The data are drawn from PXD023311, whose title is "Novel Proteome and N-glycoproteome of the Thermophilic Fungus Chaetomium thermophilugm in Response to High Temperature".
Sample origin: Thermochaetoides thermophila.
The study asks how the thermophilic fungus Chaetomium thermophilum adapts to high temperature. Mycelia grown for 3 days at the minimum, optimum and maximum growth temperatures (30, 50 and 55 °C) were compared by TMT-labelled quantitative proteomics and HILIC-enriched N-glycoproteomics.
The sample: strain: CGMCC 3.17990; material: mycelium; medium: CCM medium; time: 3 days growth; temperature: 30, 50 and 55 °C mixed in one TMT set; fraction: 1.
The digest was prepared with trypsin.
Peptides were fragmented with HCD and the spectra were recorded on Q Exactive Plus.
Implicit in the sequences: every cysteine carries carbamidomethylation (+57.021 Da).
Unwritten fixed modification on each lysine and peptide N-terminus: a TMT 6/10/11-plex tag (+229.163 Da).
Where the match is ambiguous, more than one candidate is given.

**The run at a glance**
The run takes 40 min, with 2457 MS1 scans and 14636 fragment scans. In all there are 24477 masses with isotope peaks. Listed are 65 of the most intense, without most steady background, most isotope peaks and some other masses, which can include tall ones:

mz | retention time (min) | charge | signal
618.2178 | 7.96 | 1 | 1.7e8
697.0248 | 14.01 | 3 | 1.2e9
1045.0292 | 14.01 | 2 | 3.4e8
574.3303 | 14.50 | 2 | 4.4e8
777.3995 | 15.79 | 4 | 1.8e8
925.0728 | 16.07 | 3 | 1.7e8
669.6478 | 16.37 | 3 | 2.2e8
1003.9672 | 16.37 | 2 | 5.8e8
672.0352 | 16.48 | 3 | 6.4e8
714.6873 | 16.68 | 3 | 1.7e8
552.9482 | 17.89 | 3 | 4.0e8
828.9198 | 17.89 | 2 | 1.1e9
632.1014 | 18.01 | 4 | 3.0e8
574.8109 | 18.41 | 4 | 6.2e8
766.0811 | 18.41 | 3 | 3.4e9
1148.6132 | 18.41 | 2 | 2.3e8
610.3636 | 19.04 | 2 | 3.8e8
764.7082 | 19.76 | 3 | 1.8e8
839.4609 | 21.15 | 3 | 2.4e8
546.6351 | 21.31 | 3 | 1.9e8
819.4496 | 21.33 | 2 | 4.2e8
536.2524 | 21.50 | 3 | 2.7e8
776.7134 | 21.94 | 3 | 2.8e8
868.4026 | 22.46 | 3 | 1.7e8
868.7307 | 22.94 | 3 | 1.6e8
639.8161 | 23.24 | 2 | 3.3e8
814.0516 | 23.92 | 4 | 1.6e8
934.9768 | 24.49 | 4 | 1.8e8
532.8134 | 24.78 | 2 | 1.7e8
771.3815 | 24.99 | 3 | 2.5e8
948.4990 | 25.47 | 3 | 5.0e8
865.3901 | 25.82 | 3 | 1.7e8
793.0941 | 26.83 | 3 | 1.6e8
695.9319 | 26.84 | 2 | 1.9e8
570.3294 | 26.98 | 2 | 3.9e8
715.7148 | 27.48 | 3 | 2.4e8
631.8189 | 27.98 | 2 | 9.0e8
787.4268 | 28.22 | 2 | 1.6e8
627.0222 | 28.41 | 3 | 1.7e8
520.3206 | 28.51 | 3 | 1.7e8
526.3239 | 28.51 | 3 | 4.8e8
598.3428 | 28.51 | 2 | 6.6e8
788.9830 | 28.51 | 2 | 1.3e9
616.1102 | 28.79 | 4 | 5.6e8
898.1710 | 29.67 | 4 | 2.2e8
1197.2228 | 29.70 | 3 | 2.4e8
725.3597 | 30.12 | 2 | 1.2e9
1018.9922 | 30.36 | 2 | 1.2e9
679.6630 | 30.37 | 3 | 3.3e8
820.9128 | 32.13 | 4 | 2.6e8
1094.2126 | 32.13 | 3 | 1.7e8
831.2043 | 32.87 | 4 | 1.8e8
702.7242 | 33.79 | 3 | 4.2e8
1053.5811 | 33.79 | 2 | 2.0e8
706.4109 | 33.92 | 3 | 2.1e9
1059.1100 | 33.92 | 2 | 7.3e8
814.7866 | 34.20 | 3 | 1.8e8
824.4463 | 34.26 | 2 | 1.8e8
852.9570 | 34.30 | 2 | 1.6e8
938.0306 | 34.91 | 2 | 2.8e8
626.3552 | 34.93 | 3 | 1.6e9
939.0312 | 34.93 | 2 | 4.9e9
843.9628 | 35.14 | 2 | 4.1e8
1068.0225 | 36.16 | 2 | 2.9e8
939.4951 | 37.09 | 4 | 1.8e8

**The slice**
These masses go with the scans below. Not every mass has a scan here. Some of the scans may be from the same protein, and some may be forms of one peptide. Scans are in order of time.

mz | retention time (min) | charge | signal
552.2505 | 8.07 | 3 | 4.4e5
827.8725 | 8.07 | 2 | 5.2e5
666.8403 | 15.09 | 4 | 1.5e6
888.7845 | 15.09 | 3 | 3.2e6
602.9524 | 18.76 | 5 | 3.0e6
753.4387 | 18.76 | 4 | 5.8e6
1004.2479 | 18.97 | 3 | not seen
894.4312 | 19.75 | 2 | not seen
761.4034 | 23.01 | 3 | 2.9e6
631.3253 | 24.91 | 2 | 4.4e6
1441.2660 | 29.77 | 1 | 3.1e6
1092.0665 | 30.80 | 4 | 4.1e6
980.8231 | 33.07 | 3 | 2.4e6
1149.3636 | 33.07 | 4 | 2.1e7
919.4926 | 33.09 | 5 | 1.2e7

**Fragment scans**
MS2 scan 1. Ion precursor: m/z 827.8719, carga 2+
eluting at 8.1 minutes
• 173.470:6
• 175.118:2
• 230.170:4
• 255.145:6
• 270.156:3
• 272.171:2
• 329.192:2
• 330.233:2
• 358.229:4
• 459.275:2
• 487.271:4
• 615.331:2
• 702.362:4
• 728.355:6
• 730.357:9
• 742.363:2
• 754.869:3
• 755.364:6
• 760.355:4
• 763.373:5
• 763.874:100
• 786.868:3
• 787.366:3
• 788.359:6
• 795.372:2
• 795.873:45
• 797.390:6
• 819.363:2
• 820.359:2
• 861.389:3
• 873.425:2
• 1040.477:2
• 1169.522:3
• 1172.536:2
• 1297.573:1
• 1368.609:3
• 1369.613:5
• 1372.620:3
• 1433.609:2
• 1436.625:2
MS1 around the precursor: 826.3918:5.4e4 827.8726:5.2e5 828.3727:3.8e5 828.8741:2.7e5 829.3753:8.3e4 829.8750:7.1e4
Best candidate: QEQDM(+15.99)NTGSM(+15.99)PR
Match probability: 0.90
Interpreted peaks:
ion	m/z
y1+	175.118
intact tag	230.170
y2-NH3+	255.145
y2+	272.171
a1+	330.233
b1+	358.229
a2+	459.275
b2+	487.271
b3+	615.331
a4+	702.362
b4+	730.357
precursor-CH4SO++	795.873
precursor-NH3++	819.363
y8-CH4SO+	861.389
b9-CH4SO+	1172.536

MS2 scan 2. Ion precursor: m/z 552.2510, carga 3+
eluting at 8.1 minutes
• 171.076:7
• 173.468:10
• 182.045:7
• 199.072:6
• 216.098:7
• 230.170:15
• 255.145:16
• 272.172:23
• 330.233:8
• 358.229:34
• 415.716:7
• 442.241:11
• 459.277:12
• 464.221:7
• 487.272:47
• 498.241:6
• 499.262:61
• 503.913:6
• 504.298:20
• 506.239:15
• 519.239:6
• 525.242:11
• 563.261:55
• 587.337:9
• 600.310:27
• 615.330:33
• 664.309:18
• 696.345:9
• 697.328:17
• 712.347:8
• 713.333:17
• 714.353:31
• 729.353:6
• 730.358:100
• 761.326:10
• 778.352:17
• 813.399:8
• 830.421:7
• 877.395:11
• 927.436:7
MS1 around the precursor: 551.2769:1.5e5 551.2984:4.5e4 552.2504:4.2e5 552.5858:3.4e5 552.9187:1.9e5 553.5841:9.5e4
The same neutral mass as scan 1, at another charge and at about the same time. Shared peaks include scan 1's b1+, b2+, b3+, b4+ and y2+.
Best candidate: QEQDM(+15.99)NTGSM(+15.99)PR
Match probability: 0.99
Interpreted peaks:
ion	m/z
NT internal	216.098
intact tag	230.170
y2-NH3+	255.145
y2+	272.172
a1+	330.233
b1+	358.229
y4-CH4SO+	442.241
a2+	459.277
b2+	487.272
y5-CH4SO+	499.262
y4+	506.239
y5+	563.261
a3+	587.337
y6-CH4SO+	600.310
b3+	615.330
y6+	664.309
b4-H2O+	712.347
b4-NH3+	713.333
y7-CH4SO+	714.353
b4+	730.358
y7-NH3+	761.326
y7+	778.352
b5-CH4SO+	813.399
b5+	877.395
b6-CH4SO+	927.436

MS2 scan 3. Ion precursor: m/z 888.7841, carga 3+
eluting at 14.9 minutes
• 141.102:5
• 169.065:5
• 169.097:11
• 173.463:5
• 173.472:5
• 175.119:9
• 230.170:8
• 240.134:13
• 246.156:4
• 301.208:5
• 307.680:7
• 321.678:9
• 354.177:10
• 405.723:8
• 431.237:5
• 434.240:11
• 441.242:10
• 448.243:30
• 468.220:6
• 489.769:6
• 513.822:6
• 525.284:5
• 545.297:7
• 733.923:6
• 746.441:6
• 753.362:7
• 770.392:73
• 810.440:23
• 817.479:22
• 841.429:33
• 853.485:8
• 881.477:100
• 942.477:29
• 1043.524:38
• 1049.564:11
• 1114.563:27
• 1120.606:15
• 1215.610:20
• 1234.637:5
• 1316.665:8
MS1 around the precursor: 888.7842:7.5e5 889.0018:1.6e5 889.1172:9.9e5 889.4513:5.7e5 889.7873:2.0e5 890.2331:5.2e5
Best candidate: AM(+15.99)PPPAAPAANNTTATTAPNQANAR
Match probability: 0.99
Interpreted peaks:
ion	m/z
PA-CO internal	141.102
PA internal	169.097
y1+	175.119
intact tag	230.170
PAA internal	240.134
y2+	246.156
b1+	301.208
PAAN internal	354.177
y4+	431.237
PPPAA internal	434.240
b2+	448.243
PAANN internal	468.220
b3+	545.297
b6-CH4SO+	746.441
y7-NH3+	753.362
y7+	770.392
b6+	810.440
b7-CH4SO+	817.479
y8+	841.429
a7+	853.485
b7+	881.477
y9+	942.477
y10+	1043.524
b9+	1049.564
y11+	1114.563
b10+	1120.606
y12+	1215.610
b11+	1234.637
y13+	1316.665

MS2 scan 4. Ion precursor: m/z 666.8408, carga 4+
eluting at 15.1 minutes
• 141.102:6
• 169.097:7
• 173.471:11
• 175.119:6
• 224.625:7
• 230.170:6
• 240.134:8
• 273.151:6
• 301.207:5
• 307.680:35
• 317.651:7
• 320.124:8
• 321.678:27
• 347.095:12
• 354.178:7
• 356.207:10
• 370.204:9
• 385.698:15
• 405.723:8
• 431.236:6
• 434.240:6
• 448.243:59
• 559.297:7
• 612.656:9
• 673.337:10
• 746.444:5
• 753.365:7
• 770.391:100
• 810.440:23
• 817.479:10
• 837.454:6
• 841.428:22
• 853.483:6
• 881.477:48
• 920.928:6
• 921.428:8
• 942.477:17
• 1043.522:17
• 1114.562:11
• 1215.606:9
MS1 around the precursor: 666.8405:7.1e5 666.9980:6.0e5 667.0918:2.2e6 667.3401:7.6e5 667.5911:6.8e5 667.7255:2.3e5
Same neutral mass as scan 3, at another charge and at about the same time. Shared peaks include scan 3's y1+, y4+, y7+, y8+, y9+, y10+, y11+ and y12+.
Best candidate: AM(+15.99)PPPAAPAANNTTATTAPNQANAR
Match probability: 0.99
Interpreted peaks:
ion	m/z
PA-CO internal	141.102
PA internal	169.097
y1+	175.119
intact tag	230.170
PAA internal	240.134
b1+	301.207
PAAN internal	354.178
y7++	385.698
y4+	431.236
PPPAA internal	434.240
b2+	448.243
y5+	559.297
y6+	673.337
b6-CH4SO+	746.444
y7-NH3+	753.365
y7+	770.391
b6+	810.440
b7-CH4SO+	817.479
y8+	841.428
a7+	853.483
b7+	881.477
y9+	942.477
y10+	1043.522
y11+	1114.562
y12+	1215.606

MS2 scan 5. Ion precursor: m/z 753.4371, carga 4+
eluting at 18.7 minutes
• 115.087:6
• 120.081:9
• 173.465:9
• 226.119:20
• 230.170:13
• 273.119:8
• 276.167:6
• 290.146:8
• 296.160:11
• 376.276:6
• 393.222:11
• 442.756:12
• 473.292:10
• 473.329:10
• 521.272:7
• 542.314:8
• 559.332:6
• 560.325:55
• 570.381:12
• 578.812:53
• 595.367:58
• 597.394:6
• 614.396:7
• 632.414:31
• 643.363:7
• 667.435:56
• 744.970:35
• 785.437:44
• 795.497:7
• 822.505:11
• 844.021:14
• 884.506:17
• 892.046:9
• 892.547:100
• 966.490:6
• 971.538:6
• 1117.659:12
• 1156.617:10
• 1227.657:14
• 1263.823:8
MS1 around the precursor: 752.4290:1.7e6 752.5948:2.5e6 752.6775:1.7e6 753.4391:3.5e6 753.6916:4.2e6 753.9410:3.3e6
Best candidate: ATASPQVSNAAPPTPQPAAKPPPK
Match probability: 0.99
Interpreted peaks:
ion	m/z
PQ internal	226.119
intact tag	230.170
SNA internal	273.119
PPT internal	296.160
y1+	376.276
b3+	473.292
y2+	473.329
PPTPQ internal	521.272
b4-H2O+	542.314
b4+	560.325
y3+	570.381
y13+++	595.367
PAAK internal	597.394
y8++	632.414
y4+	667.435
y10++	744.970
b6+	785.437
y11++	795.497
PQPAAK internal	822.505
y12++	844.021
b7+	884.506
y13++	892.547
b8+	971.538
b10+	1156.617
b11+	1227.657
y8+	1263.823

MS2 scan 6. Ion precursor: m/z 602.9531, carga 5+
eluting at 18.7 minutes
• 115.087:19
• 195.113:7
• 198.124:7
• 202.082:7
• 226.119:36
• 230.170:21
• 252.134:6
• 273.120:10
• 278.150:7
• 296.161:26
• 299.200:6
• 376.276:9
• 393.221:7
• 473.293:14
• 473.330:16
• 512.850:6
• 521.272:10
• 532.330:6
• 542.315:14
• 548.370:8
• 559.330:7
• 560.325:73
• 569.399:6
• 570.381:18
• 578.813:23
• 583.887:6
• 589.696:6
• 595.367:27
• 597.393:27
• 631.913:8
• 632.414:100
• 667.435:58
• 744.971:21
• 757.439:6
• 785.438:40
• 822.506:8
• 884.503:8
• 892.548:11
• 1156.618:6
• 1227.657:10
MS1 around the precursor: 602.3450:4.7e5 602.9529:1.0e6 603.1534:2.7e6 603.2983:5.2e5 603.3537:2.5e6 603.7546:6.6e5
Same neutral mass as scan 5, at another charge and at about the same time. Shared peaks include that scan's y1+, y2+, y3+, y4+, y8++, y10++, y13++ and y13+++.
Best candidate: ATASPQVSNAAPPTPQPAAKPPPK
Match probability: 0.99
Interpreted peaks:
ion	m/z
PP internal	195.113
PQ-CO internal	198.124
SN internal	202.082
PQ internal	226.119
intact tag	230.170
SNA internal	273.120
PPT-H2O internal	278.150
PPT internal	296.161
y1+	376.276
b3+	473.293
y2+	473.330
y5++	512.850
PPTPQ internal	521.272
a4+	532.330
b4-H2O+	542.315
y6++	548.370
b4+	560.325
y3+	570.381
y7++	583.887
y13+++	595.367
PAAK internal	597.393
y8++	632.414
y4+	667.435
y10++	744.971
a6+	757.439
b6+	785.438
PQPAAK internal	822.506
b7+	884.503
y13++	892.548
b10+	1156.618
b11+	1227.657

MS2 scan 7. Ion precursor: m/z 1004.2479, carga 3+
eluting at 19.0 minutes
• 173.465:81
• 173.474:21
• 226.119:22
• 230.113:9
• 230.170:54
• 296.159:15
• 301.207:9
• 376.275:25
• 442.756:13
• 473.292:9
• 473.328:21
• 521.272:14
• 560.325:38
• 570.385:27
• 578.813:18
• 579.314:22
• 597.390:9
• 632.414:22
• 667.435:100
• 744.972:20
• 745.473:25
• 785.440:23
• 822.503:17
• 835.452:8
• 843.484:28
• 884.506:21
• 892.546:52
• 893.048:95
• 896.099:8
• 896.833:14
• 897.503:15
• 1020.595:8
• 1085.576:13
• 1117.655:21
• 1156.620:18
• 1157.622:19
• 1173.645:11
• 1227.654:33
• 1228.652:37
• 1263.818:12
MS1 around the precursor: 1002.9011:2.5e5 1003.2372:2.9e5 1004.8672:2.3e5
Same neutral mass as scan 5, at another charge and at about the same time. Recurring here: scan 5's y1+, y2+, y3+, y4+, y8+, y8++, y10++ and y13++.
Best candidate: ATASPQVSNAAPPTPQPAAKPPPK
Match probability: 0.99
Interpreted peaks:
ion	m/z
PQ internal	226.119
intact tag	230.170
PPT internal	296.159
b1+	301.207
y1+	376.275
b3+	473.292
y2+	473.328
PPTPQ internal	521.272
b4+	560.325
y3+	570.385
PAAK internal	597.390
y8++	632.414
y4+	667.435
y10++	744.972
y10++ isotope	745.473
b6+	785.440
PQPAAK internal	822.503
b7+	884.506
y13++	892.546
y13++ isotope	893.048
y16++	1020.595
b9+	1085.576
b10+	1156.620
b10+ isotope	1157.622
b11+	1227.654
b11+ isotope	1228.652
y8+	1263.818

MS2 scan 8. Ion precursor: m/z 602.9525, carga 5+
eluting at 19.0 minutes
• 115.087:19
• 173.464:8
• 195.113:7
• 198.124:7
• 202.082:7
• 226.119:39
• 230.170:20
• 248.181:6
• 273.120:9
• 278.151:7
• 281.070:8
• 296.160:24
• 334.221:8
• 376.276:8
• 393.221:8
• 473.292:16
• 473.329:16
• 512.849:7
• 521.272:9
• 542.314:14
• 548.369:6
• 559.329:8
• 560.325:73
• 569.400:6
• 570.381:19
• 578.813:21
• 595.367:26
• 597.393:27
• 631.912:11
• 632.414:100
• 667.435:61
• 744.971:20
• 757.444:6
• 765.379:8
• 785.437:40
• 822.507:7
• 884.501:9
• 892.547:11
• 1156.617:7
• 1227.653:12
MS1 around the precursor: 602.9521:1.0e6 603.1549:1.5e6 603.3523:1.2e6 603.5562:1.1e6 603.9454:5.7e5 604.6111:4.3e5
The same precursor as scan 6 and at about the same time. Recurring here: that scan's y3+, y4+, y5++, y6++, y8++, y10++, y13++ and y13+++.
Best candidate: ATASPQVSNAAPPTPQPAAKPPPK
Match probability: 0.99
Interpreted peaks:
ion	m/z
PP internal	195.113
PQ-CO internal	198.124
SN internal	202.082
PQ internal	226.119
intact tag	230.170
SNA internal	273.120
PPT-H2O internal	278.151
PPT internal	296.160
y4++	334.221
y1+	376.276
b3+	473.292
y2+	473.329
y5++	512.849
PPTPQ internal	521.272
b4-H2O+	542.314
y6++	548.369
b4+	560.325
y3+	570.381
y13+++	595.367
PAAK internal	597.393
y8++	632.414
y4+	667.435
y10++	744.971
a6+	757.444
b6+	785.437
PQPAAK internal	822.507
b7+	884.501
y13++	892.547
b10+	1156.617
b11+	1227.653

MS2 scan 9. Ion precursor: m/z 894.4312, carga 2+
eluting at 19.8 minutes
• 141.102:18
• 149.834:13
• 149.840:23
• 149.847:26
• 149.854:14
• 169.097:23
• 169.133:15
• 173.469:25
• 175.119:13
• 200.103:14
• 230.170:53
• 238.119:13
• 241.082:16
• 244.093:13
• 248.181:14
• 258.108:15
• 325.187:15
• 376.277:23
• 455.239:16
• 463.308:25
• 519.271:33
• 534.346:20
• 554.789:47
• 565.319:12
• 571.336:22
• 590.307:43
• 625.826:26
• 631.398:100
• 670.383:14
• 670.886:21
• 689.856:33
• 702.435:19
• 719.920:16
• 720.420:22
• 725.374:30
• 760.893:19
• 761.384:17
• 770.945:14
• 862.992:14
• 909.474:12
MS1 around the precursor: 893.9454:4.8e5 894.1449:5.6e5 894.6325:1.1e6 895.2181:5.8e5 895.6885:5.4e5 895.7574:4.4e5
Best candidate: no confident match

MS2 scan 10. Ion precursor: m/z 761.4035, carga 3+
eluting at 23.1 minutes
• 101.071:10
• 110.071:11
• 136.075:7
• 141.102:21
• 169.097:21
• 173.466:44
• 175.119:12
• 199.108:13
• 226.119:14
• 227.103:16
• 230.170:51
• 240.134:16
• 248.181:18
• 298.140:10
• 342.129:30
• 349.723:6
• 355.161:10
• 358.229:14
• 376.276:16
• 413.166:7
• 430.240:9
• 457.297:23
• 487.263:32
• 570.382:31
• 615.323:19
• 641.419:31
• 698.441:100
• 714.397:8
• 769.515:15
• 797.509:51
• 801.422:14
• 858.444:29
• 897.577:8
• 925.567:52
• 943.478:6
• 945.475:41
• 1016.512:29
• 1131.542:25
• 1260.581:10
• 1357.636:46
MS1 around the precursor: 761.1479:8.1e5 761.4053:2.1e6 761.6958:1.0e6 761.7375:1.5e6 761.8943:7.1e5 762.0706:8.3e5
Best candidate: QVLAGVQPEDASGSVQGPTGR
Match probability: 0.99
Interpreted peaks:
ion	m/z
Q immonium	101.071
y1+	175.119
PT internal	199.108
QP internal	226.119
PE internal	227.103
intact tag	230.170
PED internal	342.129
QPE internal	355.161
b1+	358.229
PEDA internal	413.166
y4+	430.240
b2+	457.297
y5+	487.263
b3+	570.382
y6+	615.323
b4+	641.419
b5+	698.441
y7+	714.397
a6+	769.515
b6+	797.509
y8+	801.422
y9+	858.444
a7+	897.577
b7+	925.567
y10+	945.475
y11+	1016.512
y12+	1131.542
y13+	1260.581
y14+	1357.636

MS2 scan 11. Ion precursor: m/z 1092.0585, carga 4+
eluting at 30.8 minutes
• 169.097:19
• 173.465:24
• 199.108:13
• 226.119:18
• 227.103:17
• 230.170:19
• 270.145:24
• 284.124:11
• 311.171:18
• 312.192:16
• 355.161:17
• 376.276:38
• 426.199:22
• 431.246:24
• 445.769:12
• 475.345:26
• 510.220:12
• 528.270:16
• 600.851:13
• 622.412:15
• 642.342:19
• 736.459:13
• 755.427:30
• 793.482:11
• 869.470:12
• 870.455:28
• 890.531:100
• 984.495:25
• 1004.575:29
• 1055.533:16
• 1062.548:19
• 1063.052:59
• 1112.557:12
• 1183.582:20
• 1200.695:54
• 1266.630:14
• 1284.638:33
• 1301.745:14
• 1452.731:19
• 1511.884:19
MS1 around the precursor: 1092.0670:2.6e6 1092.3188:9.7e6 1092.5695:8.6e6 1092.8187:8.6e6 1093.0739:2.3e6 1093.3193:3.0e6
Best candidate: SNPNLNN(+0.98)AGATPAPEPDAPQEAPTPATPITPVNPGNFVK
Match probability: 0.65
Competing matches: SNPNLN(+0.98)NAGATPAPEPDAPQEAPTPATPITPVNPGNFVK (0.35)
The peaks do not settle the modification site.
Interpreted peaks (first sequence):
ion	m/z
PA internal	169.097
TP internal	199.108
PQ internal	226.119
PE internal	227.103
intact tag	230.170
ATP internal	270.145
PDA internal	284.124
PVN internal	311.171
TPI internal	312.192
PQE internal	355.161
y1+	376.276
APQE internal	426.199
b2+	431.246
y6++	445.769
y2+	475.345
PEPDA internal	510.220
y9++	600.851
y3+	622.412
b4+	642.342
y4+	736.459
b5+	755.427
y5+	793.482
b6+	869.470
y6+	890.531
b7+	984.495
y7+	1004.575
b8+	1055.533
b9+	1112.557
b10+	1183.582
y9+	1200.695
b11-H2O+	1266.630
b11+	1284.638
y10+	1301.745
b13+	1452.731
y12+	1511.884

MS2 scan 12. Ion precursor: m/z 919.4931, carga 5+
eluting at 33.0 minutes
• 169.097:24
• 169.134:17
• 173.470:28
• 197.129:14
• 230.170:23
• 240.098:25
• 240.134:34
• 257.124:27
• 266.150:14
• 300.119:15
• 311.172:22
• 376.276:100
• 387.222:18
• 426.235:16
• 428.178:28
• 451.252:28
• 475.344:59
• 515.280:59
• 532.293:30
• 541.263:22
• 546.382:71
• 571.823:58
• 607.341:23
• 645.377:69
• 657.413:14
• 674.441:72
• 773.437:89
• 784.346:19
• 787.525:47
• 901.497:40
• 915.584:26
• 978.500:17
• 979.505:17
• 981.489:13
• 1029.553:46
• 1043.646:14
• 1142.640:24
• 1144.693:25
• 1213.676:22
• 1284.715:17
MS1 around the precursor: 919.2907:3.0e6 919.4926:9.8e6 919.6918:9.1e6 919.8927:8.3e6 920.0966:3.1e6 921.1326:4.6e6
Best candidate: NTSLQQQLAASSTEQPAAAPVSAAPSDQINELTQQLQAVK selected as M+1
Match probability: 0.75
Competing matches: NTSLQQQLAASSTEQPAAAPVSAAPSDQIN(+0.98)ELTQQLQAVK (0.10)
Deamidation and a 13C precursor both add about 1 Da.
Interpreted peaks (first sequence):
ion	m/z
PA internal	169.097
PV-CO internal	169.134
PV internal	197.129
intact tag	230.170
PAA internal	240.134
QQ internal	257.124
PSD internal	300.119
PAAA internal	311.172
y1+	376.276
PVSAA internal	426.235
PSDQ internal	428.178
y2+	475.344
b3+	532.293
PSDQI internal	541.263
y3+	546.382
b4+	645.377
y4-NH3+	657.413
y4+	674.441
b5+	773.437
y5+	787.525
b6+	901.497
y6+	915.584
b7+	1029.553
y7+	1043.646
b8+	1142.640
y8+	1144.693
b9+	1213.676
b10+	1284.715

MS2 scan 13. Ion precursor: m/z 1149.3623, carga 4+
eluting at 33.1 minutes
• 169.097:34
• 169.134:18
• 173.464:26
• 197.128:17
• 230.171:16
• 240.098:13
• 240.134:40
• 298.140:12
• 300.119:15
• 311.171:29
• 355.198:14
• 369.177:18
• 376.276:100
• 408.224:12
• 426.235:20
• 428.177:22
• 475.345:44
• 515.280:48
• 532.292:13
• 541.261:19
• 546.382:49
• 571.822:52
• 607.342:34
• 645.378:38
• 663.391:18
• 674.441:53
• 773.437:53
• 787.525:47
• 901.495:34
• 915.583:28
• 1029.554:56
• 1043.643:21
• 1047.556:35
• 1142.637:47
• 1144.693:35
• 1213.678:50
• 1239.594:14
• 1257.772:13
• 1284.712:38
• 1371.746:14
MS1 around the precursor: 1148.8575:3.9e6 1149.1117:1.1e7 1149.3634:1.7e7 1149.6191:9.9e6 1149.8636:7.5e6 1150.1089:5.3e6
Best candidate: NTSLQQQLAASSTEQPAAAPVSAAPSDQINELTQQLQAVK selected as M+2
Match probability: 0.75
Competing matches: NTSLQQQLAASSTEQPAAAPVSAAPSDQIN(+0.98)ELTQQLQAVK selected as M+1 (0.10)
Deamidation and a 13C precursor both add about 1 Da.
Interpreted peaks (first sequence):
ion	m/z
PA internal	169.097
PV-CO internal	169.134
PV internal	197.128
intact tag	230.171
PAA internal	240.134
PSD internal	300.119
PAAA internal	311.171
APVS internal	355.198
y1+	376.276
PAAAP internal	408.224
PVSAA internal	426.235
PSDQ internal	428.177
y2+	475.345
b3+	532.292
PSDQI internal	541.261
y3+	546.382
b4+	645.378
y4+	674.441
b5+	773.437
y5+	787.525
b6+	901.495
y6+	915.583
b7+	1029.554
y7+	1043.643
b8+	1142.637
y8+	1144.693
b9+	1213.678
y9+	1257.772
b10+	1284.712
b11+	1371.746

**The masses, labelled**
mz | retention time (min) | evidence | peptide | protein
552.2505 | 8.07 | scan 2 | QEQDM(+15.99)NTGSM(+15.99)PR | LisH domain-containing protein (G0S9V0)
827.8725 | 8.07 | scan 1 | QEQDM(+15.99)NTGSM(+15.99)PR | LisH domain-containing protein (G0S9V0)
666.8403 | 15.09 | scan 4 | AM(+15.99)PPPAAPAANNTTATTAPNQANAR | LisH domain-containing protein (G0S9V0)
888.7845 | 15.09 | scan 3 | AM(+15.99)PPPAAPAANNTTATTAPNQANAR | LisH domain-containing protein (G0S9V0)
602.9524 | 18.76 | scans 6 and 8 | ATASPQVSNAAPPTPQPAAKPPPK | LisH domain-containing protein (G0S9V0)
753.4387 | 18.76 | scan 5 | ATASPQVSNAAPPTPQPAAKPPPK | LisH domain-containing protein (G0S9V0)
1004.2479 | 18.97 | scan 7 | ATASPQVSNAAPPTPQPAAKPPPK | LisH domain-containing protein (G0S9V0)
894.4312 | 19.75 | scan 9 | unassigned | -
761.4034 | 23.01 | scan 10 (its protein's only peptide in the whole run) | QVLAGVQPEDASGSVQGPTGR | AMP-dependent synthetase/ligase domain-containing protein (G0S7R4) (rests on one peptide)
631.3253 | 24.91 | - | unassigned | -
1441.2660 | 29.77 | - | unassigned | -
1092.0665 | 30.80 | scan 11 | SNPNLNN(+0.98)AGATPAPEPDAPQEAPTPATPITPVNPGNFVK (site uncertain) | LisH domain-containing protein (G0S9V0)
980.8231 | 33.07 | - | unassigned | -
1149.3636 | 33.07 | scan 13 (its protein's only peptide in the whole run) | NTSLQQQLAASSTEQPAAAPVSAAPSDQINELTQQLQAVK selected as M+2 (uncertain) | MLP1, if the peptide is right (rests on one peptide)
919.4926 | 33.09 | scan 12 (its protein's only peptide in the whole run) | NTSLQQQLAASSTEQPAAAPVSAAPSDQINELTQQLQAVK selected as M+1 (uncertain) | MLP1 (rests on one peptide)

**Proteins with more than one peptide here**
- Scans 1, 2, 3, 4, 5, 6, 7, 8 and 11: 4 peptides of LisH domain-containing protein (CTHT_0047260, G0S9V0, Chaetomium thermophilum). These scans cover residues 441-452, 627-675 and 698-736 of its 849 residues.